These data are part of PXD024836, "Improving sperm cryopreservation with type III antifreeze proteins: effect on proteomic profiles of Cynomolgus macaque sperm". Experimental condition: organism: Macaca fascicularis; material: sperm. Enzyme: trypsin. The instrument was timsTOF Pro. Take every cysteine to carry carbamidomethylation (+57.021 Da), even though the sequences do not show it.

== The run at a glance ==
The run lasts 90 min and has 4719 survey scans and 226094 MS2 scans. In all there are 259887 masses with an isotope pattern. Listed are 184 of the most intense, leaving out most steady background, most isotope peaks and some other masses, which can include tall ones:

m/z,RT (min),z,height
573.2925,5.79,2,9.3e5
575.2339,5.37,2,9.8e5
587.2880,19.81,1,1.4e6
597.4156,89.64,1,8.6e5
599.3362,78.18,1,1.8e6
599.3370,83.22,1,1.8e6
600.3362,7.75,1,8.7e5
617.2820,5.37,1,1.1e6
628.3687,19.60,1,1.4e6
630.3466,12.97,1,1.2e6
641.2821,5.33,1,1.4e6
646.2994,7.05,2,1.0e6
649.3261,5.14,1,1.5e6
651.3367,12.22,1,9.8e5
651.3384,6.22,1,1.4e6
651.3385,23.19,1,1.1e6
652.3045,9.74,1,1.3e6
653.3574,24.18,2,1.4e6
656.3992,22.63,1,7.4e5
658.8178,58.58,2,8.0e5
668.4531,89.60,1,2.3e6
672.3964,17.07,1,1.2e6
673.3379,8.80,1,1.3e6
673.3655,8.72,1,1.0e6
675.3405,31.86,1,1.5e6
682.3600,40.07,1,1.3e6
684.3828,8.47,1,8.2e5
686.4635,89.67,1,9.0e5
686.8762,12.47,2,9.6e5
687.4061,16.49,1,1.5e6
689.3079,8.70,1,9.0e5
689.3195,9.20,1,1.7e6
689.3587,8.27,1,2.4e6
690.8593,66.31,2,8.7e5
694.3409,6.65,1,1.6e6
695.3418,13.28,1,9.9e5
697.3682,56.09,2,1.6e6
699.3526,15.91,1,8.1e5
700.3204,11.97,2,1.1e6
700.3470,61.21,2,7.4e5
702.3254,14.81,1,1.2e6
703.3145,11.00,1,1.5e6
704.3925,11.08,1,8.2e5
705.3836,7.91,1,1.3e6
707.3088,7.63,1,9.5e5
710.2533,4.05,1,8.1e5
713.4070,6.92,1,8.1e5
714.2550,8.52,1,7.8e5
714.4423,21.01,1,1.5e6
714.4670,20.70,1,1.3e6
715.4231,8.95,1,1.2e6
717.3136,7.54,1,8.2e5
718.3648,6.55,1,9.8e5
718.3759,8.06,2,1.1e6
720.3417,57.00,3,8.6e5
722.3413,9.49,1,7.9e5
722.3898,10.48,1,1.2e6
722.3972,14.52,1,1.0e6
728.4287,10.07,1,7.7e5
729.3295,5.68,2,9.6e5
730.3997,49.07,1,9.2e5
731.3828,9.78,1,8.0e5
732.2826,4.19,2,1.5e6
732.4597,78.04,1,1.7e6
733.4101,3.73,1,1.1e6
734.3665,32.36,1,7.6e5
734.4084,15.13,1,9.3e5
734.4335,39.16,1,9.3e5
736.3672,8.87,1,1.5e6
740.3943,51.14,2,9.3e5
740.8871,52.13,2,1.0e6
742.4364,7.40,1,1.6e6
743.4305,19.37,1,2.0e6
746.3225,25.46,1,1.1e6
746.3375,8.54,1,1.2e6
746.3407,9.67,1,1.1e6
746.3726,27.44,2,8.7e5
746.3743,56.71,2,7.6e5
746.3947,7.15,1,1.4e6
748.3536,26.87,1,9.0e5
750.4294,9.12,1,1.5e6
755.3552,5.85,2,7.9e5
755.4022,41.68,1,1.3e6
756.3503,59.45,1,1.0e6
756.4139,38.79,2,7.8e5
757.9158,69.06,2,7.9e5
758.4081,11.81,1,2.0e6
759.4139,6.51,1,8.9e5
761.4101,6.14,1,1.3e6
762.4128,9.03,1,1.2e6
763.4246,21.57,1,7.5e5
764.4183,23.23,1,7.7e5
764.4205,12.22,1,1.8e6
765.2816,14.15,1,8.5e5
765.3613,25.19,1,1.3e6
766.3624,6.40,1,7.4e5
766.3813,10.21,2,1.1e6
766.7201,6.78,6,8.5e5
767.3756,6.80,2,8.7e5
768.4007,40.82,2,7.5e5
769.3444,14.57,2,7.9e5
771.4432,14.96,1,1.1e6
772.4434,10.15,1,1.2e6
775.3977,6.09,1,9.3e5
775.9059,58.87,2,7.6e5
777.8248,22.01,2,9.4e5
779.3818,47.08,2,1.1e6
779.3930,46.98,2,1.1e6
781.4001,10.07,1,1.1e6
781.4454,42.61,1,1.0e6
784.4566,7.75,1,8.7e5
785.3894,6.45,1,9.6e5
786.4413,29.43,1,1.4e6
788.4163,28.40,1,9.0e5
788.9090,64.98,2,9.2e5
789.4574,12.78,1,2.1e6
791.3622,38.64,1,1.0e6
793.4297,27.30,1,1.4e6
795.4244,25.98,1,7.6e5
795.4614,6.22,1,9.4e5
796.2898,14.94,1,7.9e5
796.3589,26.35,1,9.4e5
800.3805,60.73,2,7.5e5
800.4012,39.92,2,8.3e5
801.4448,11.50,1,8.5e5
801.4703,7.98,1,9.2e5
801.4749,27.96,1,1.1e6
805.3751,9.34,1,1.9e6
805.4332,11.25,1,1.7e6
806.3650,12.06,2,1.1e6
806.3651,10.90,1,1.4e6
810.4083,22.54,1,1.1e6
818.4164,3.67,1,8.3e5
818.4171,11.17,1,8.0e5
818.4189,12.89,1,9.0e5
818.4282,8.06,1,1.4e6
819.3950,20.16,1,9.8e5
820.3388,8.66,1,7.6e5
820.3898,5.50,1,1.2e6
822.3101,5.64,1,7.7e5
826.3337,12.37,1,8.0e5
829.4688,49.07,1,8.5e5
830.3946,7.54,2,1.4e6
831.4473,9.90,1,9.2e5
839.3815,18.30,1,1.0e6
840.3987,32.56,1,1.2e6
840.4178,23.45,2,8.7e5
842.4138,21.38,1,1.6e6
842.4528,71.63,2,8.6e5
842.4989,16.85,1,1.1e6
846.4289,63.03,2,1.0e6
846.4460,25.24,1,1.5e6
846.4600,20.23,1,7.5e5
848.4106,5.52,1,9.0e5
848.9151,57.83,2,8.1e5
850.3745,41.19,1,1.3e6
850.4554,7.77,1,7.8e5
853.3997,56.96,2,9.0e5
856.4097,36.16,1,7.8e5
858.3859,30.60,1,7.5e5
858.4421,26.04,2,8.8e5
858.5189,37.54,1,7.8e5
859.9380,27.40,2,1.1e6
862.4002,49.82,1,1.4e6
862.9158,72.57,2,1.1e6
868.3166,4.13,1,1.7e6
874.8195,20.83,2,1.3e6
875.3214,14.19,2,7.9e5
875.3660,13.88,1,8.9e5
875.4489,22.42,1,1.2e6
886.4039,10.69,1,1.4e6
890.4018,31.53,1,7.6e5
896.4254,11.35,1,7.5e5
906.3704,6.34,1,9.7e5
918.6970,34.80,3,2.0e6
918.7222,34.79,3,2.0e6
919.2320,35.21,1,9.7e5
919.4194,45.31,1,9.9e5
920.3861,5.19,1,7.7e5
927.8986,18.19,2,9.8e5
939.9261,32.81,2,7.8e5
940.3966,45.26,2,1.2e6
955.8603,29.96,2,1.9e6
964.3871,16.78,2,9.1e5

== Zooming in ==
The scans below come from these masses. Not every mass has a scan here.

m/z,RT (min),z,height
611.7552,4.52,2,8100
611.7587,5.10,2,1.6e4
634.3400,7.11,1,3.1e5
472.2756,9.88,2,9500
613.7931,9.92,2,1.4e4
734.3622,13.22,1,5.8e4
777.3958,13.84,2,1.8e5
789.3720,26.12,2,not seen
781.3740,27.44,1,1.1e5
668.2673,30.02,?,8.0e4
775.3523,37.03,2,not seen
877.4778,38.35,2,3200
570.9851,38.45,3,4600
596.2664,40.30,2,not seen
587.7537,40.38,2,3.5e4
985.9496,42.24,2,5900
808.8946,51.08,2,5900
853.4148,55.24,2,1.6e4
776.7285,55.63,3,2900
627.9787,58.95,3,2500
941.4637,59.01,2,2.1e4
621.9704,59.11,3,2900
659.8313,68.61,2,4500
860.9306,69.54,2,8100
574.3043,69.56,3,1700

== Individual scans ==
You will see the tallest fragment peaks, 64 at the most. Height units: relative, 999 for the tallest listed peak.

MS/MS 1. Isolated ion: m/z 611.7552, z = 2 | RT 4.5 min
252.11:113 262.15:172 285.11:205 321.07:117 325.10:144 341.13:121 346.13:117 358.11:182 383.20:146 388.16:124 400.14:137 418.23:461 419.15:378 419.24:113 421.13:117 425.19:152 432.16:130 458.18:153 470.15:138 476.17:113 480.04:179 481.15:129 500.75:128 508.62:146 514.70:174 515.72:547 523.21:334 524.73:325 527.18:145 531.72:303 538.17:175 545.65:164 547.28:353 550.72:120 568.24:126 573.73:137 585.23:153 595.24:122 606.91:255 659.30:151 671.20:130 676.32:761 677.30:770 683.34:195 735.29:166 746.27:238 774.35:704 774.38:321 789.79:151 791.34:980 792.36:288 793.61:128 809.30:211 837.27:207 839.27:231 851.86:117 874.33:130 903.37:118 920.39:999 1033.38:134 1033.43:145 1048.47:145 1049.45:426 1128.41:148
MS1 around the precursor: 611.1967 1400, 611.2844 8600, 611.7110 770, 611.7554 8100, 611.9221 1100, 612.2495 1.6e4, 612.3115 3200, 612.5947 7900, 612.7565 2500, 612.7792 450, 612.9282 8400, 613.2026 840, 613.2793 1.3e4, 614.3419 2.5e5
Labelled peaks:
262.15 y2+
285.11 b3-H2O+
418.23 y4+
432.16 b4+
515.72 y9-H2O++
524.73 y9++
547.28 y5+
568.24 y10++
659.30 y6-NH3+
676.32 y6+
791.34 y7+
903.37 y8-NH3+
920.39 y8+
1048.47 y9+
Proposed sequence: SSQEDEEGVSR
Match confidence: near certain
Other contenders: none in contention

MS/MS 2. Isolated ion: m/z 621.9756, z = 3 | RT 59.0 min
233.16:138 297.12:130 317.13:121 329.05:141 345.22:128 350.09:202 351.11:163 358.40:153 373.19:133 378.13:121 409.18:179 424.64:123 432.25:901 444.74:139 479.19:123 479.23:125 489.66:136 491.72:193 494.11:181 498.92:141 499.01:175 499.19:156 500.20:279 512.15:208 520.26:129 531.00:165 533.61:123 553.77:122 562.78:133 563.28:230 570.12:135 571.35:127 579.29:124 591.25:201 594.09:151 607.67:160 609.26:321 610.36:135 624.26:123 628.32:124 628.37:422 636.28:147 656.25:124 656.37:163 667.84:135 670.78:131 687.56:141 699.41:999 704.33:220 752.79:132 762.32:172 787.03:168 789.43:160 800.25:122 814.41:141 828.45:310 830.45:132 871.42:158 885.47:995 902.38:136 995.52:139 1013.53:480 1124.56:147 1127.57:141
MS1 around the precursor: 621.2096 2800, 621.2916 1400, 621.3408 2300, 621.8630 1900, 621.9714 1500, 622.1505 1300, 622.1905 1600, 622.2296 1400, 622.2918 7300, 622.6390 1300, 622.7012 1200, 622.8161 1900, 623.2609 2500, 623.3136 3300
Labelled peaks:
345.22 y3+
432.25 y4+
562.78 y11-H2O++
563.28 y11-NH3++
591.25 b5-H2O+
609.26 b5+
610.36 y6-H2O+
628.32 y12++
628.37 y6+
699.41 y7+
704.33 b6-H2O+
828.45 y8+
885.47 y9+
995.52 y10-H2O+
1013.53 y10+
1124.56 y11-H2O+
Proposed sequence: TMTQFLEQGEAT[-18.0106]LSVAR
Match confidence: toss-up
Other contenders: none in contention

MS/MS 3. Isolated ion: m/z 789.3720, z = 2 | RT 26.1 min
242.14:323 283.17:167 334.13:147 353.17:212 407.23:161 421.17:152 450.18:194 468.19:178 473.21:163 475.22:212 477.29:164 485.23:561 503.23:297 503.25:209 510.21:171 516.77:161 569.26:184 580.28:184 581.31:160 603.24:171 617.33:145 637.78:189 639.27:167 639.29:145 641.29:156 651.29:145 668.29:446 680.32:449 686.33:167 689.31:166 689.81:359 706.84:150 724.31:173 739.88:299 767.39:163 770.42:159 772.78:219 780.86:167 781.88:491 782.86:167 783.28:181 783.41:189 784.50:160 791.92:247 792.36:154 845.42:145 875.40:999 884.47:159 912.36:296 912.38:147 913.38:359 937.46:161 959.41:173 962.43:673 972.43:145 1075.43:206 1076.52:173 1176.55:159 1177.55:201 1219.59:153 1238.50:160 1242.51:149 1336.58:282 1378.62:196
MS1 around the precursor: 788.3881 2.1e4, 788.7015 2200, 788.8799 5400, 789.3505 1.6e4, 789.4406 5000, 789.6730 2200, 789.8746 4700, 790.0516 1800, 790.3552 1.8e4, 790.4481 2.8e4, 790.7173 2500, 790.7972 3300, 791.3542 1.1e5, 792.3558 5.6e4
Labelled peaks:
473.21 y8-NH3++
485.23 b5-H2O+
503.25 b5+
580.28 y10-NH3++
641.29 y5+
680.32 y12-H2O++
686.33 b7-NH3+
689.31 y12++
780.86 p-NH3++
875.40 y7+
937.46 b9+
962.43 y8+
1176.55 y10+
1177.55 y10+ M+1
Proposed sequence: SISNTLSPHDTFMK
Match confidence: very likely
Other contenders: none in contention

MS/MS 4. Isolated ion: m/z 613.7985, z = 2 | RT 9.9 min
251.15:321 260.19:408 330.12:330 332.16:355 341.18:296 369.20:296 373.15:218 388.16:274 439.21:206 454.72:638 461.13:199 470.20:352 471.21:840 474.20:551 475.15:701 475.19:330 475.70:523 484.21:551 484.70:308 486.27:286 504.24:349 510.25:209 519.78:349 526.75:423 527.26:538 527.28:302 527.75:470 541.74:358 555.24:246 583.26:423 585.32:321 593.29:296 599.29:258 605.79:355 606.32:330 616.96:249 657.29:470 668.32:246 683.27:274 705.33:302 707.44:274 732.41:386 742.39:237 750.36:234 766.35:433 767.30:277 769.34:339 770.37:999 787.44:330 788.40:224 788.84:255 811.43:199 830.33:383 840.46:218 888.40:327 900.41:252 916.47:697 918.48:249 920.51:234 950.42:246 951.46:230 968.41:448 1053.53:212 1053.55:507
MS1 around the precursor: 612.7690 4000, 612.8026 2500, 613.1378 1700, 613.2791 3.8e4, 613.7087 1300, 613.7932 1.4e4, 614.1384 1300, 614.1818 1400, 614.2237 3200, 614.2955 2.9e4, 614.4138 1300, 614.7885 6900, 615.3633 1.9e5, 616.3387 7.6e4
Labelled peaks:
439.21 b3+
475.19 b7-H2O++
475.70 b7-NH3++
484.21 b7++
527.28 y8++
683.27 b5+
770.37 y6-H2O+
788.40 y6+
830.33 b6+
916.47 y7+
1053.55 y8+
Proposed sequence: [+42.0106]-MHKDEFHLK
Match confidence: very likely
Other contenders: none in contention

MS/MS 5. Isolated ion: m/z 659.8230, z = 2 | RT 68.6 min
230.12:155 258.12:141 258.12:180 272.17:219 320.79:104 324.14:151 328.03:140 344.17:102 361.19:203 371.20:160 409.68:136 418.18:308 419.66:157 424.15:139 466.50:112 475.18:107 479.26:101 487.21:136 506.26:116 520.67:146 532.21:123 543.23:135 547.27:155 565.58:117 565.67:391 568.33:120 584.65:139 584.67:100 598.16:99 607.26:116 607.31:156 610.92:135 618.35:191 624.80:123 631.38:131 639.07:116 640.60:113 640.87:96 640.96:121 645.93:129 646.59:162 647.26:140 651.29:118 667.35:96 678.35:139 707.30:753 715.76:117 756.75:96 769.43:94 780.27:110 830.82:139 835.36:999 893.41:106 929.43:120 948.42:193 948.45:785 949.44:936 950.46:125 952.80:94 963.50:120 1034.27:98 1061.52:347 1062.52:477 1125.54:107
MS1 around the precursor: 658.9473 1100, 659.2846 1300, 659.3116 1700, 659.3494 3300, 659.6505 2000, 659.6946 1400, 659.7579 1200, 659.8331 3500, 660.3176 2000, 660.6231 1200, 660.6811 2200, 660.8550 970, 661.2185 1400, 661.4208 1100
Labelled peaks:
230.12 a2+
258.12 b2+
344.17 y2-NH3+
361.19 y2+
371.20 b3+
418.18 y5++
547.27 y3+
707.30 y4+
835.36 y5+
948.45 y6+
1061.52 y7+
Proposed sequence: AWIIQCWWR
Match confidence: near certain
Other contenders: none in contention

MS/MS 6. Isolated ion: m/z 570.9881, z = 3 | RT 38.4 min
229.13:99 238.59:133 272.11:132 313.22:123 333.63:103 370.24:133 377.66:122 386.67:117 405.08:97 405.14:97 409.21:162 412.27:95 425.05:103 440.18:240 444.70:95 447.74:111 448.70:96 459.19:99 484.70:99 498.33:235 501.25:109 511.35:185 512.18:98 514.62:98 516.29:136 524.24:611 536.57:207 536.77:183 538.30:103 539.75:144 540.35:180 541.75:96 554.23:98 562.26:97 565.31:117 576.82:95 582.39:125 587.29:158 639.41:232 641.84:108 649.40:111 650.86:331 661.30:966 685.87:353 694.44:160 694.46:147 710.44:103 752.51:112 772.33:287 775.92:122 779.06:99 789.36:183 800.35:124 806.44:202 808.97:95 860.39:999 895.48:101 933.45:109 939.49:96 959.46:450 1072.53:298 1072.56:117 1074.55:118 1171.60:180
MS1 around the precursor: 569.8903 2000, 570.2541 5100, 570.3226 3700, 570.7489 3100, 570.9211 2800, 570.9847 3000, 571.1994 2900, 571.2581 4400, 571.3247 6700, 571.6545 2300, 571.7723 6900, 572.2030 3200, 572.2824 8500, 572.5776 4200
Labelled peaks:
313.22 internal-IAK
370.24 internal-GIAK
386.67 y6-NH3++
409.21 y3+
524.24 y4+
536.77 y9++
540.35 b6+
565.31 p-NH3+++
639.41 b7+
641.84 y11-NH3++
661.30 y5+
685.87 y12++
752.51 b8+
772.33 y6-NH3+
789.36 y6+
806.44 y15++
860.39 y7+
959.46 y8+
1072.56 y9+
1171.60 y10+
Proposed sequence: VAGIAKVLVAQHDAYR
Match confidence: near certain
Other contenders: none in contention

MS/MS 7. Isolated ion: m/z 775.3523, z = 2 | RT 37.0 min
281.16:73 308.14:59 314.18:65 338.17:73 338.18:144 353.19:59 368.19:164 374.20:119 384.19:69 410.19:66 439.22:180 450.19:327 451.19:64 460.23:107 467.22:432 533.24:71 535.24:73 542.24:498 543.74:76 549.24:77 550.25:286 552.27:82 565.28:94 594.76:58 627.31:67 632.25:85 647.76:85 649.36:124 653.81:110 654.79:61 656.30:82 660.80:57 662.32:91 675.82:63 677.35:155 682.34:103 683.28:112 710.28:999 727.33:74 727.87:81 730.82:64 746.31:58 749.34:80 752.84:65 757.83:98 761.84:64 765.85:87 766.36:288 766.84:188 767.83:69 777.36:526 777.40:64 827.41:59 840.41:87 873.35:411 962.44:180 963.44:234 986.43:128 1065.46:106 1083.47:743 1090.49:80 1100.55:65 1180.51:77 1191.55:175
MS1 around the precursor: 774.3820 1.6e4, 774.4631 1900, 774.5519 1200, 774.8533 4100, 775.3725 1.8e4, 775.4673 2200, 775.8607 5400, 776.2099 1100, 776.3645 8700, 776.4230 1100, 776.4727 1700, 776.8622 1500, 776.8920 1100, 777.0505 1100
Labelled peaks:
281.16 b3-H2O+
338.18 y2+
374.20 internal-PLY
439.22 a5+
450.19 b5-NH3+
467.22 b5+
533.24 y4-NH3+
542.24 y8++
550.25 y4+
649.36 a7+
677.35 b7+
710.28 y5+
746.31 internal-PLYCPD
766.36 p-H2O++
766.84 p-NH3++
840.41 b8+
873.35 y6+
986.43 y7+
1065.46 y8-H2O+
1083.47 y8+
1180.51 y9+
Proposed sequence: NALAN[-17.0265]PLYCPDYR
Match confidence: toss-up
Other contenders: N[-17.0265]ALANPLYCPDYR, long shot

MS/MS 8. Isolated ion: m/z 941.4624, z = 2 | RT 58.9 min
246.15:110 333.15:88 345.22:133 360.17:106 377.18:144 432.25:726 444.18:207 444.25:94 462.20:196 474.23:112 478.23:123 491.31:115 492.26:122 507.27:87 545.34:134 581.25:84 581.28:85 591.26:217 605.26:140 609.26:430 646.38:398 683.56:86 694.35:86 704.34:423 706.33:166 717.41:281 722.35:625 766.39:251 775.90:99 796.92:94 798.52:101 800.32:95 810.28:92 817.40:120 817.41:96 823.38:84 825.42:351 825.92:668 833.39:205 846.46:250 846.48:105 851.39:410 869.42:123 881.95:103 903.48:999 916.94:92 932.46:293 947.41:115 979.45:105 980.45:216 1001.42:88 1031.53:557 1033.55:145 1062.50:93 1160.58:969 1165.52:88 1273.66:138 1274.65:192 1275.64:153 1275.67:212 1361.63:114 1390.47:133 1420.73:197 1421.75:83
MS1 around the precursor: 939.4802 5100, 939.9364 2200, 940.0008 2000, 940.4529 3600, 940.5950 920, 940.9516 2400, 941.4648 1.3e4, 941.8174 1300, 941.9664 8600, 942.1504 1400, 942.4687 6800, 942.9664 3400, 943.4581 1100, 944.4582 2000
Labelled peaks:
246.15 y2+
345.22 y3+
377.18 internal-TQF
432.25 y4+
444.18 b4-H2O+
462.20 b4+
507.27 y10-H2O++
545.34 y5+
591.26 b5-H2O+
609.26 b5+
646.38 y6+
694.35 a6+
704.34 b6-H2O+
717.41 y7+
722.35 b6+
766.39 y14-NH3++
825.42 y15++
825.92 y15++ M+1
833.39 b7-H2O+
846.46 y8+
851.39 b7+
881.95 y16-H2O++
903.48 y9+
932.46 p-H2O++
979.45 b8+
1031.53 y10+
1160.58 y11+
1165.52 b10+
1273.66 y12+
1420.73 y13+
Proposed sequence: TMTQFLEQGEATLSVAR
Match confidence: near certain
Other contenders: none in contention

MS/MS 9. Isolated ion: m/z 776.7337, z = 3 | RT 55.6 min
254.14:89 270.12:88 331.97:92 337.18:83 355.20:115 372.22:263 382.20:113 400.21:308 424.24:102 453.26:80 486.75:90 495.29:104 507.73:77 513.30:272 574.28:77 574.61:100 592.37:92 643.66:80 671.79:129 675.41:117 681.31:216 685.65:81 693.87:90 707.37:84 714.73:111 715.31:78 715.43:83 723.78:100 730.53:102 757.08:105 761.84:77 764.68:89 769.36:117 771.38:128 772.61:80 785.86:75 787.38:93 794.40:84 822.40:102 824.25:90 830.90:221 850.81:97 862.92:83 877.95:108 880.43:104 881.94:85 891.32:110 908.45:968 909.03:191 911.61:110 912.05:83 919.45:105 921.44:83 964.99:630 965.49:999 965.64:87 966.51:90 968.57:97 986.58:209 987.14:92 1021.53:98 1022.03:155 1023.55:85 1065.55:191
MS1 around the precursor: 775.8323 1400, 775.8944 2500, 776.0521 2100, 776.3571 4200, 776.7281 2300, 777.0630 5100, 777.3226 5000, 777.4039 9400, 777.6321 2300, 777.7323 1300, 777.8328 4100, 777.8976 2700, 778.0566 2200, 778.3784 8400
Labelled peaks:
372.22 a5+
382.20 b5-H2O+
400.21 b5+
495.29 b6-H2O+
513.30 b6+
675.41 y6+
908.45 y16++
964.99 y17++
965.49 y17++ M+1
968.57 y9-H2O+
986.58 y9+
1021.53 y18++
1022.03 y18++ M+1
Proposed sequence: AGASIIGVNCHFDPTISLQTVK
Match confidence: toss-up
Other contenders: none in contention

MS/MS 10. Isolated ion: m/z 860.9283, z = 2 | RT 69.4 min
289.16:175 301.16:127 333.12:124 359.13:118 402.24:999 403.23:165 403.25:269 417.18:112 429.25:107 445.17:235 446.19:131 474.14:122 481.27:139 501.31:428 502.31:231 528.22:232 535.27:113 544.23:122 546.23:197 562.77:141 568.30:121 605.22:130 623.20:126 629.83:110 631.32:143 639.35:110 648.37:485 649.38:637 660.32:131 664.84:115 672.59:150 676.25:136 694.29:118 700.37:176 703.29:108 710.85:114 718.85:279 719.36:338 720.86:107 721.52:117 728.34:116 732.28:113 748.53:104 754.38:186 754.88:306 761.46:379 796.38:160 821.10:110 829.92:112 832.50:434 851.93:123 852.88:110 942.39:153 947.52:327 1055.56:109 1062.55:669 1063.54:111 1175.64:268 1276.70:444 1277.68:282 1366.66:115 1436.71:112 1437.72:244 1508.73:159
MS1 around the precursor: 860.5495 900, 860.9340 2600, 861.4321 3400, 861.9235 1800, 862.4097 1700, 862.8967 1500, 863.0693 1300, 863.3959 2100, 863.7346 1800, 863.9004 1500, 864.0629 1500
Labelled peaks:
289.16 y2+
333.12 internal-ACT
402.24 y3+
501.31 y4+
528.22 b5-H2O+
546.23 b5+
629.83 y11-H2O++
648.37 y5+
718.85 y12++
754.38 y13++
754.88 y13++ M+1
761.46 y6+
832.50 y7+
851.93 p-H2O++
942.39 b9-H2O+
947.52 y8+
1062.55 y9+
1175.64 y10+
1276.70 y11+
1436.71 y12+
Proposed sequence: NVACTLDDALFVLNR
Match confidence: near certain
Other contenders: none in contention

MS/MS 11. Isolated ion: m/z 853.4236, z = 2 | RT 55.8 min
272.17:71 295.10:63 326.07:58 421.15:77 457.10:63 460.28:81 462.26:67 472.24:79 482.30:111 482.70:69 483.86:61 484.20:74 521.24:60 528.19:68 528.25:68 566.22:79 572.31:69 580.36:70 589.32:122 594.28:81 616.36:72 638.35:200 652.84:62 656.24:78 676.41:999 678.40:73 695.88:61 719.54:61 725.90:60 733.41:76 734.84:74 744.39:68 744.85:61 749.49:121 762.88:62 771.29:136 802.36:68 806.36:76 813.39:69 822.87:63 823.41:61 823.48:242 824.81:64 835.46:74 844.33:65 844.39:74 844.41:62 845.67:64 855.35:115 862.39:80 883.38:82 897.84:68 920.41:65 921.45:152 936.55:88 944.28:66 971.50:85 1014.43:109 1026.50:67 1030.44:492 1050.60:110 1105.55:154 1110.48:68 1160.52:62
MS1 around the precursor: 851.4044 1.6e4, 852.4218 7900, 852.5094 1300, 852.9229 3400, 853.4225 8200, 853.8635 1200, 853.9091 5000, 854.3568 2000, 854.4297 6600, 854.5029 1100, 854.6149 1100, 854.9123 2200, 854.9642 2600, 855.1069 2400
Labelled peaks:
272.17 y2+
460.28 y8-NH3++
482.30 y4+
528.19 b5+
638.35 y12++
656.24 b7+
676.41 y6+
695.88 y13++
823.48 y7+
844.41 p-H2O++
883.38 b9+
936.55 y8+
1030.44 b10+
1050.60 y9+
1110.48 b11-NH3+
Proposed sequence: ADEDPGANLFPPPLPR
Match confidence: near certain
Other contenders: none in contention

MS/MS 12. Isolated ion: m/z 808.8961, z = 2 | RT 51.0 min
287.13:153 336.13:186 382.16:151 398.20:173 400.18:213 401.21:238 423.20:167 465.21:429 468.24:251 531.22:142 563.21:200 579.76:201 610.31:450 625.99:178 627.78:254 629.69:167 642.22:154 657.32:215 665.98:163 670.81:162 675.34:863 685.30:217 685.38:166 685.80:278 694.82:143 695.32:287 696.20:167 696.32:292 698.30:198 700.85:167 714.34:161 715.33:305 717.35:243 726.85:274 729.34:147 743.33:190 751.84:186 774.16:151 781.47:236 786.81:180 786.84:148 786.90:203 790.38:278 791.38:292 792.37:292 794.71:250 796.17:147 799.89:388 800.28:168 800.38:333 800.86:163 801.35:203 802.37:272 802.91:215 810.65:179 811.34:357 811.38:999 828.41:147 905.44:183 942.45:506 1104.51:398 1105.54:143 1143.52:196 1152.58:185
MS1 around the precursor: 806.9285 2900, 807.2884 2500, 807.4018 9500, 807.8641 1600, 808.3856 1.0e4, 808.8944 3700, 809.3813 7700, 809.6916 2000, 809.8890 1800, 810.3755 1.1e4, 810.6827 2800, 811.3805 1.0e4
Labelled peaks:
400.18 b4+
465.21 y4+
657.32 y6-H2O+
675.34 y6+
694.82 y13-NH3++
696.32 b7-H2O+
714.34 b7+
751.84 y14-NH3++
790.38 y7+
799.89 p-H2O++
800.38 p-NH3++
942.45 b9+
1104.51 y10+
1152.58 b11+
Proposed sequence: PNTSLNSLDPICSAK
Match confidence: toss-up
Other contenders: none in contention

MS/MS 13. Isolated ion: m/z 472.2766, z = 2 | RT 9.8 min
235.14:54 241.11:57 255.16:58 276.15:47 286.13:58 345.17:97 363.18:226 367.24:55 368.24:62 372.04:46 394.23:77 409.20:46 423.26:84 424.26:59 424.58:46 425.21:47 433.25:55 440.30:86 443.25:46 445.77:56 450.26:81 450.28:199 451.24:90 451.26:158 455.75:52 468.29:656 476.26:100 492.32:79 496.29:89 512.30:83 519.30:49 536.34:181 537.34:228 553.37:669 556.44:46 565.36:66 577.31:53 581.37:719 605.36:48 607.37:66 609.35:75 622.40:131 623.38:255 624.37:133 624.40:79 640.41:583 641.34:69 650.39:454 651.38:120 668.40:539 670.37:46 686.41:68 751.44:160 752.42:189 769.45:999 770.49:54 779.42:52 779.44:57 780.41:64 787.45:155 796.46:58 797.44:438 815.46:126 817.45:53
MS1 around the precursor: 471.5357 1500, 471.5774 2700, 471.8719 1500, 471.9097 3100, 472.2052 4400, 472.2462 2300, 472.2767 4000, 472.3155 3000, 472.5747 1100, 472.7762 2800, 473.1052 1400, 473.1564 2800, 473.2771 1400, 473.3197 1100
Labelled peaks:
276.15 y2+
345.17 y3-H2O+
363.18 y3+
367.24 b3+
394.23 y7++
440.30 a4+
450.28 b4-H2O+
451.26 b4-NH3+
468.29 b4+
476.26 y4+
512.30 internal-PLTLS
553.37 a5+
577.31 y5+
581.37 b5+
640.41 a6+
641.34 internal-PLTLSE
650.39 b6-H2O+
651.38 b6-NH3+
668.40 b6+
769.45 y7-H2O+
779.44 b7-H2O+
780.41 b7-NH3+
787.45 y7+
797.44 b7+
Proposed sequence: RPLTLSEK
Match confidence: near certain
Other contenders: none in contention

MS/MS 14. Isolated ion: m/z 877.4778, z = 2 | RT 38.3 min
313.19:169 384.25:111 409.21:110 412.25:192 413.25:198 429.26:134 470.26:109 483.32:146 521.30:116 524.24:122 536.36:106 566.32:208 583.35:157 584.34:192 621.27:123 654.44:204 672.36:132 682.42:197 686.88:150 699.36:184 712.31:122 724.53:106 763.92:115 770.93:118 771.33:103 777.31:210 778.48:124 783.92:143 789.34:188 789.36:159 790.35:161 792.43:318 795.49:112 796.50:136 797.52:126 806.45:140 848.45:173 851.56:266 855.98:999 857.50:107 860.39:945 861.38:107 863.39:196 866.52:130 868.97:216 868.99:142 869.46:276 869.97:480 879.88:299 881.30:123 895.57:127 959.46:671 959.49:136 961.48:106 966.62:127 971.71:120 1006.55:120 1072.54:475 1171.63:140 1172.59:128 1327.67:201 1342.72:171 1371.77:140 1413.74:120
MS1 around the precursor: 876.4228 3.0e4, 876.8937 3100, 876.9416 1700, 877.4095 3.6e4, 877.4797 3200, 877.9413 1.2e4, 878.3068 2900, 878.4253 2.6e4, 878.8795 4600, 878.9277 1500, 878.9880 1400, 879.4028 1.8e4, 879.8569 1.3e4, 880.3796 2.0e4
Relative to scan 6, this peptide measures about 43.00 Da heavier. Shared peaks include that scan's y3+, y4+, y6+, y7+, y8+, y9+ and y10+. Moved by the same mass: that scan's b6+ to 583.35, b7+ to 682.42, b8+ to 795.49.
Labelled peaks:
409.21 y3+
412.25 b5+
413.25 internal-GIAK[+43.0058]
524.24 y4+
566.32 b6-NH3+
583.35 b6+
682.42 b7+
763.92 y13++
778.48 b8-NH3+
783.92 y14-NH3++
789.36 y6+
790.35 y6+ M+1
792.43 y14++
795.49 b8+
860.39 y7+
868.97 p-NH3++
959.46 y8+
1072.54 y9+
1171.63 y10+
1342.72 y11+
1413.74 y12+
Proposed sequence: VAGIAK[+43.0058]VLVAQHDAYR
Match confidence: very likely
Other contenders: none in contention

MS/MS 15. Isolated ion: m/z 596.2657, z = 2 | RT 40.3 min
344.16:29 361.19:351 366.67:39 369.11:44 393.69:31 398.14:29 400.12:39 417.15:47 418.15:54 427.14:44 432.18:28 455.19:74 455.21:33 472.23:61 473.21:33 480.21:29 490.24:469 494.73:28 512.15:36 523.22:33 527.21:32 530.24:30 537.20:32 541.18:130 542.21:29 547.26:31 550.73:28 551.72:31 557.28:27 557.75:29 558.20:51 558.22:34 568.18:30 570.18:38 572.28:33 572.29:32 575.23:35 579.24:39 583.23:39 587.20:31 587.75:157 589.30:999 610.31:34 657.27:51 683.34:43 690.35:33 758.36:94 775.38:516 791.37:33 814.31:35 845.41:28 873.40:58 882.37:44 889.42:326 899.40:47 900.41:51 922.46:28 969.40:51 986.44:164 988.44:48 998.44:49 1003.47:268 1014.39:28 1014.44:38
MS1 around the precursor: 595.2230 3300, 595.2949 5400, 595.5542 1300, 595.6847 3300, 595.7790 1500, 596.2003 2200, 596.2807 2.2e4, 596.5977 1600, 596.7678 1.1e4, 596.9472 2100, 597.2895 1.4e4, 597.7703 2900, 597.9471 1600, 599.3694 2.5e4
Labelled peaks:
344.16 y2-NH3+
361.19 y2+
400.12 b4-NH3+
417.15 b4+
472.23 y3-H2O+
473.21 y3-NH3+
490.24 y3+
572.28 y4-NH3+
587.75 p-NH3++
589.30 y4+
758.36 y5-NH3+
775.38 y5+
814.31 b7-NH3+
889.42 y6+
986.44 y7-NH3+
1003.47 y7+
Proposed sequence: GMNNWVEWR
Match confidence: near certain
Other contenders: none in contention

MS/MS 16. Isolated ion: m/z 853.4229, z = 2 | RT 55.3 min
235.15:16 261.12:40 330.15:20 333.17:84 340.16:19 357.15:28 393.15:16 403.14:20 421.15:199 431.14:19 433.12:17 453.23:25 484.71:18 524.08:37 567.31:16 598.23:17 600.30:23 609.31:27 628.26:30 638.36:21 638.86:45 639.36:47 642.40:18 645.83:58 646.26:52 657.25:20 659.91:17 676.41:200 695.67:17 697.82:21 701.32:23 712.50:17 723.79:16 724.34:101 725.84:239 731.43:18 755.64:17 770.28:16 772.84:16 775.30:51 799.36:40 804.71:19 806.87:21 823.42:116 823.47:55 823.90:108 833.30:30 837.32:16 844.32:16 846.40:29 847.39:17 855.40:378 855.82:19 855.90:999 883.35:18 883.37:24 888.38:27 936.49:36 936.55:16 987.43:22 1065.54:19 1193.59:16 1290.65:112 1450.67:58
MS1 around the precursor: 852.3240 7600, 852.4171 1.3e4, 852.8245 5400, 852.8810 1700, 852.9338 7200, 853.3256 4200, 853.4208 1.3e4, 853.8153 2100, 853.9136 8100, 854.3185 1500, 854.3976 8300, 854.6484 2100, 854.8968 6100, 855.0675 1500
The same precursor as scan 11. Shared peaks include scan 11's b9+, y6+, y7+, y8+ and y12++.
Labelled peaks:
403.14 a4+
431.14 b4+
638.36 y12++
676.41 y6+
770.28 b8+
823.47 y7+
883.37 b9+
936.55 y8+
Proposed sequence: ADEDPGANLFPPPLPR
Match confidence: toss-up
Other contenders: none in contention

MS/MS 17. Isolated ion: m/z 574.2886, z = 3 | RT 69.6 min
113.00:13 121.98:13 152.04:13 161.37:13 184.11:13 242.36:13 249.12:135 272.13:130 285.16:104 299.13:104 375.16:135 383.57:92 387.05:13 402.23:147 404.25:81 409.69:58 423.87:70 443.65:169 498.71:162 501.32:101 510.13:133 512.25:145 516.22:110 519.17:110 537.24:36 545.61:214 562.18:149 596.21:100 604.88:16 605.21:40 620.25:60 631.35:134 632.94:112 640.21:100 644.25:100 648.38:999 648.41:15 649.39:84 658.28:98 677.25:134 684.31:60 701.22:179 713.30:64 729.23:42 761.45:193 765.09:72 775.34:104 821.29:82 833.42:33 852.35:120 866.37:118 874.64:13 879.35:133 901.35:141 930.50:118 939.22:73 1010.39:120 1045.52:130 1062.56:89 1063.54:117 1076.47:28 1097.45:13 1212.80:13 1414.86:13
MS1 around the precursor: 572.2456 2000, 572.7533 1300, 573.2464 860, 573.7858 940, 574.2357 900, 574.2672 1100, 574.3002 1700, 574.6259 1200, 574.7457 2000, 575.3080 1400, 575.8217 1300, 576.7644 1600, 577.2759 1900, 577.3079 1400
The same neutral mass as scan 10, in a different charge state and at about the same time. Recurring here: that scan's y4+, y5+ and y9+.
Labelled peaks:
285.16 b3+
501.32 y4+
631.35 y5-NH3+
648.38 y5+
930.50 y8-NH3+
1045.52 y9-NH3+
1062.56 y9+
Proposed sequence: NVACTLDDALFVLNR
Match confidence: very likely
Other contenders: none in contention

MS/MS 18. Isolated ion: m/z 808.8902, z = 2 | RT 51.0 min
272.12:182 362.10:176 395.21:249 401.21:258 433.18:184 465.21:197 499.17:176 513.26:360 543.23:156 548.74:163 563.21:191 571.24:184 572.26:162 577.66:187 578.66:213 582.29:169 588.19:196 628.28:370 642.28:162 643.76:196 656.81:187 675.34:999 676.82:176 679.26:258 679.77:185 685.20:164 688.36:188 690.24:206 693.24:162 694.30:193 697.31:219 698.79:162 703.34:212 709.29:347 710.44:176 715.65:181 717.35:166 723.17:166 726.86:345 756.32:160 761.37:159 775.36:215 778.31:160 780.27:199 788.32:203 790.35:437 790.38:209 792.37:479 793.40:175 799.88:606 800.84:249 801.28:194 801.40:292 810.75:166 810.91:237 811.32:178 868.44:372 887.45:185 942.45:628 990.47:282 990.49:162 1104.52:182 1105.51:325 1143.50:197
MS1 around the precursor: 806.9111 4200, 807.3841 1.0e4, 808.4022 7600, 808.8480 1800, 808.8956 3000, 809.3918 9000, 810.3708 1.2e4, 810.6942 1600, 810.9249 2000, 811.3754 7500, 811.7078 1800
Labelled peaks:
465.21 y4+
513.26 b5+
675.34 y6+
697.31 b7-NH3+
703.34 y13++
790.38 y7+
799.88 p-H2O++
942.45 b9+
990.49 y9+
1104.52 y10+
Proposed sequence: PNTSLNSLDPICSAK
Match confidence: toss-up
Other contenders: none in contention

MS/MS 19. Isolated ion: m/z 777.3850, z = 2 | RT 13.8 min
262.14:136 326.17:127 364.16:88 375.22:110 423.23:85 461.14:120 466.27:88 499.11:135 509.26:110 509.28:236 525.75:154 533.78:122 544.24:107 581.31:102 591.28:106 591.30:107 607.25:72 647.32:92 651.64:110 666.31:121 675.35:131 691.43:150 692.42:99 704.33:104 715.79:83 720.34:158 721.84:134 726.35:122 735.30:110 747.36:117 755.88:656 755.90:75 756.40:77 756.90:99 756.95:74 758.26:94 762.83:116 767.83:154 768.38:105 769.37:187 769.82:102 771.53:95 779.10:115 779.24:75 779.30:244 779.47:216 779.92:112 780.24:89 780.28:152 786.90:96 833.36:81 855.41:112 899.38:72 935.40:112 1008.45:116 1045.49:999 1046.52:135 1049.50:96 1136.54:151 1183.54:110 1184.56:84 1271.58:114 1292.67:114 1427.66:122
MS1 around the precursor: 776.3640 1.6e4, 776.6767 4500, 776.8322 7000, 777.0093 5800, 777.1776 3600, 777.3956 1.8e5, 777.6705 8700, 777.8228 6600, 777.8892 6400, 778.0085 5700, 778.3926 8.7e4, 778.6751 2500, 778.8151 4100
Labelled peaks:
262.14 y2+
326.17 internal-PLD
375.22 y3+
509.28 b4+
525.75 b9++
591.30 y5+
704.33 b12++
720.34 y6+
768.38 p-H2O++
1045.49 y9+
Proposed sequence: LK[+43.0058]SHPLDESEIDK
Match confidence: likely
Other contenders: [+43.0058]-LKSHPLDESEIDK, long shot

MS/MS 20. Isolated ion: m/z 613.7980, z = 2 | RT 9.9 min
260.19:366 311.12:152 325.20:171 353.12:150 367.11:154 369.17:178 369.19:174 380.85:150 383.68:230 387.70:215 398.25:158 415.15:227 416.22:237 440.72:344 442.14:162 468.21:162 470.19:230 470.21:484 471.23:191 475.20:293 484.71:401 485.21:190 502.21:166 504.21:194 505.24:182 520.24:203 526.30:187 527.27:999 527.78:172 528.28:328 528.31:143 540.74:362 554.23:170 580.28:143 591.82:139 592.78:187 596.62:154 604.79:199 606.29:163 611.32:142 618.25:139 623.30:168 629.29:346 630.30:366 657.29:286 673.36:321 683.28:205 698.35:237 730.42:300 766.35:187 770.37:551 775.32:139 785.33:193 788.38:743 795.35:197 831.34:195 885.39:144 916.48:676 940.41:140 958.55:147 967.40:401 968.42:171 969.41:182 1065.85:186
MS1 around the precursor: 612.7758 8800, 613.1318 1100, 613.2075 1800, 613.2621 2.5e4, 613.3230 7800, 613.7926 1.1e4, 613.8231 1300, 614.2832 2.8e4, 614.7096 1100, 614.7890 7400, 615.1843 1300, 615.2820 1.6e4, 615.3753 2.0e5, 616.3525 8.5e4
The same precursor as scan 4 and at about the same time. The peaks in common include that scan's b5+, y6+, y7+ and y8++.
Labelled peaks:
260.19 y2+
311.12 b2+
475.20 b7-H2O++
526.30 y4-H2O+
527.27 y8++
540.74 b8++
554.23 b4+
604.79 p-H2O++
673.36 y5+
683.28 b5+
770.37 y6-H2O+
788.38 y6+
916.48 y7+
967.40 b7+
Proposed sequence: [+42.0106]-MHKDEFHLK
Match confidence: near certain
Other contenders: none in contention

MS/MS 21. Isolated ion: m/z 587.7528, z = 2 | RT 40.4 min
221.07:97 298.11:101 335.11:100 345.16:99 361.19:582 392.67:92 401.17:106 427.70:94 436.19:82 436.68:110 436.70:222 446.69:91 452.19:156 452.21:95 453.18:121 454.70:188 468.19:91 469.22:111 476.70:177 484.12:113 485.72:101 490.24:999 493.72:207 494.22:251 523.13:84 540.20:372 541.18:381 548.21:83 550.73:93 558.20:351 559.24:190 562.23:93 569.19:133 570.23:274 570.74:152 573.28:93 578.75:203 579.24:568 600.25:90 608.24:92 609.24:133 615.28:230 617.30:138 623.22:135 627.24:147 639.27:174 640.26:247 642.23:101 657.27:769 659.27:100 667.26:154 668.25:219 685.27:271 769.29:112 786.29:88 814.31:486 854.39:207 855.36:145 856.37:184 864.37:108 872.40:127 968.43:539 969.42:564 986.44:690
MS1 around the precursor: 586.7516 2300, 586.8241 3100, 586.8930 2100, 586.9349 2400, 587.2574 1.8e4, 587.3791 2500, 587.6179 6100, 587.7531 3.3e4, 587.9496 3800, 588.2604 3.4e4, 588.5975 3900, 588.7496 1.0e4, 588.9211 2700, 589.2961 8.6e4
Labelled peaks:
361.19 y2+
427.70 y6-H2O++
436.70 y6++
490.24 y3+
493.72 y7++
494.22 y7++ M+1
550.73 y8-NH3++
559.24 y8++
578.75 p-H2O++
579.24 p-NH3++
657.27 a6+
667.26 b6-H2O+
668.25 b6-NH3+
685.27 b6+
814.31 b7+
854.39 y6-H2O+
855.36 y6-NH3+
872.40 y6+
968.43 y7-H2O+
969.42 y7-NH3+
986.44 y7+
Proposed sequence: GMNN[-17.0265]WVEWR
Match confidence: toss-up
Other contenders: none in contention

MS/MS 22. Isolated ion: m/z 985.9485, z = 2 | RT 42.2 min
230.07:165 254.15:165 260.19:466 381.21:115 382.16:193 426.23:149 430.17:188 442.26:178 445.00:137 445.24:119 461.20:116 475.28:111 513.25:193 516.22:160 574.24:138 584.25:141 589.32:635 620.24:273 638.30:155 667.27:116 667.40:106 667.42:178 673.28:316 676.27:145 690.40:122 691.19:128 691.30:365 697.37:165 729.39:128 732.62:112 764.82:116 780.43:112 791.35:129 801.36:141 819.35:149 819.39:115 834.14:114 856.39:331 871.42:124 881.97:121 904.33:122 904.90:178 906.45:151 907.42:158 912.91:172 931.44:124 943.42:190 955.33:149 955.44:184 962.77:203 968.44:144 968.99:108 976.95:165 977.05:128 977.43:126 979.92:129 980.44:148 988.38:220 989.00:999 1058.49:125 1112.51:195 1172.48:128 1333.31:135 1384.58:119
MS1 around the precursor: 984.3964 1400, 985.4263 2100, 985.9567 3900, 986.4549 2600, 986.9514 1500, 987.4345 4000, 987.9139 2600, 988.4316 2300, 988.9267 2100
Labelled peaks:
260.19 y2+
426.23 b5-H2O+
475.28 y4+
589.32 y5+
673.28 b7-H2O+
691.30 b7+
819.35 b8+
856.39 y15++
976.95 p-H2O++
977.43 p-NH3++
Proposed sequence: GTTLASCQDSDFVNSQIK
Match confidence: toss-up
Other contenders: none in contention

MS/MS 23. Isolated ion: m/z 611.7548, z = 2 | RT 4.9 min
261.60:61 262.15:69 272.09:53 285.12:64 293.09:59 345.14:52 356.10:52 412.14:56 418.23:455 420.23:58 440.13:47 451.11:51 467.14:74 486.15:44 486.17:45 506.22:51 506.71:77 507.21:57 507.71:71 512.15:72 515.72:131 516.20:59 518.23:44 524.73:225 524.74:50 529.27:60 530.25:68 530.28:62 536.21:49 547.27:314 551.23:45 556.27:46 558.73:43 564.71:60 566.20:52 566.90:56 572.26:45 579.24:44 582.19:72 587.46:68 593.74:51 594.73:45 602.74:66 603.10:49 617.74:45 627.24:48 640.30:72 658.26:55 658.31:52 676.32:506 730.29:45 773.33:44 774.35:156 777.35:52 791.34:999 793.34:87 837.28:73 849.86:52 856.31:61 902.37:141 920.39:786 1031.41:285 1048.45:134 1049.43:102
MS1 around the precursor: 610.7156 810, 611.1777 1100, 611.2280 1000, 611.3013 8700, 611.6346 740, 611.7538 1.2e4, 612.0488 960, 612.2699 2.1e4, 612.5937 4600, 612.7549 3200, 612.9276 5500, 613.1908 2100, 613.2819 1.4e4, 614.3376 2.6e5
The same precursor as scan 1 and at about the same time. The peaks in common include scan 1's y2+, y4+, y5+, y6+, y7+, y8+, y9+ and y9++.
Labelled peaks:
262.15 y2+
285.12 b3-H2O+
345.14 internal-SQE
418.23 y4+
515.72 y9-H2O++
524.73 y9++
529.27 y5-H2O+
530.25 y5-NH3+
547.27 y5+
602.74 p-H2O++
658.31 y6-H2O+
676.32 y6+
773.33 y7-H2O+
791.34 y7+
902.37 y8-H2O+
920.39 y8+
1031.41 y9-NH3+
1048.45 y9+
Proposed sequence: SSQEDEEGVSR
Match confidence: near certain
Other contenders: none in contention

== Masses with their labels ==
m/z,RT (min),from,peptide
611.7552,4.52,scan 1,SSQEDEEGVSR
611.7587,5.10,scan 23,SSQEDEEGVSR
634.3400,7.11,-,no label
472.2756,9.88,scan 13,RPLTLSEK
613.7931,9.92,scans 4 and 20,[+42.0106]-MHKDEFHLK
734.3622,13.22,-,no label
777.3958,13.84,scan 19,LK[+43.0058]SHPLDESEIDK (site uncertain)
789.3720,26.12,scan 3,SISNTLSPHDTFMK
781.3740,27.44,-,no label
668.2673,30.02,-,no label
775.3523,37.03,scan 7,NALAN[-17.0265]PLYCPDYR (only a guess)
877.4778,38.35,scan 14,VAGIAK[+43.0058]VLVAQHDAYR
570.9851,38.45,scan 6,VAGIAKVLVAQHDAYR
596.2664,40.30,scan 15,GMNNWVEWR
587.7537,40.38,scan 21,GMNN[-17.0265]WVEWR (only a guess)
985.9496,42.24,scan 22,GTTLASCQDSDFVNSQIK (only a guess)
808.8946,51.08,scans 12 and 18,PNTSLNSLDPICSAK (uncertain)
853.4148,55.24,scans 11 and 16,ADEDPGANLFPPPLPR
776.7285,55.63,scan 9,AGASIIGVNCHFDPTISLQTVK (uncertain)
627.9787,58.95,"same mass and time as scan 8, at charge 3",TMTQFLEQGEATLSVAR
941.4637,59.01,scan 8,TMTQFLEQGEATLSVAR
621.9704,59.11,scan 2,TMTQFLEQGEAT[-18.0106]LSVAR (only a guess)
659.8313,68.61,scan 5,AWIIQCWWR
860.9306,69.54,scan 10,NVACTLDDALFVLNR
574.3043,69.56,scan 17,NVACTLDDALFVLNR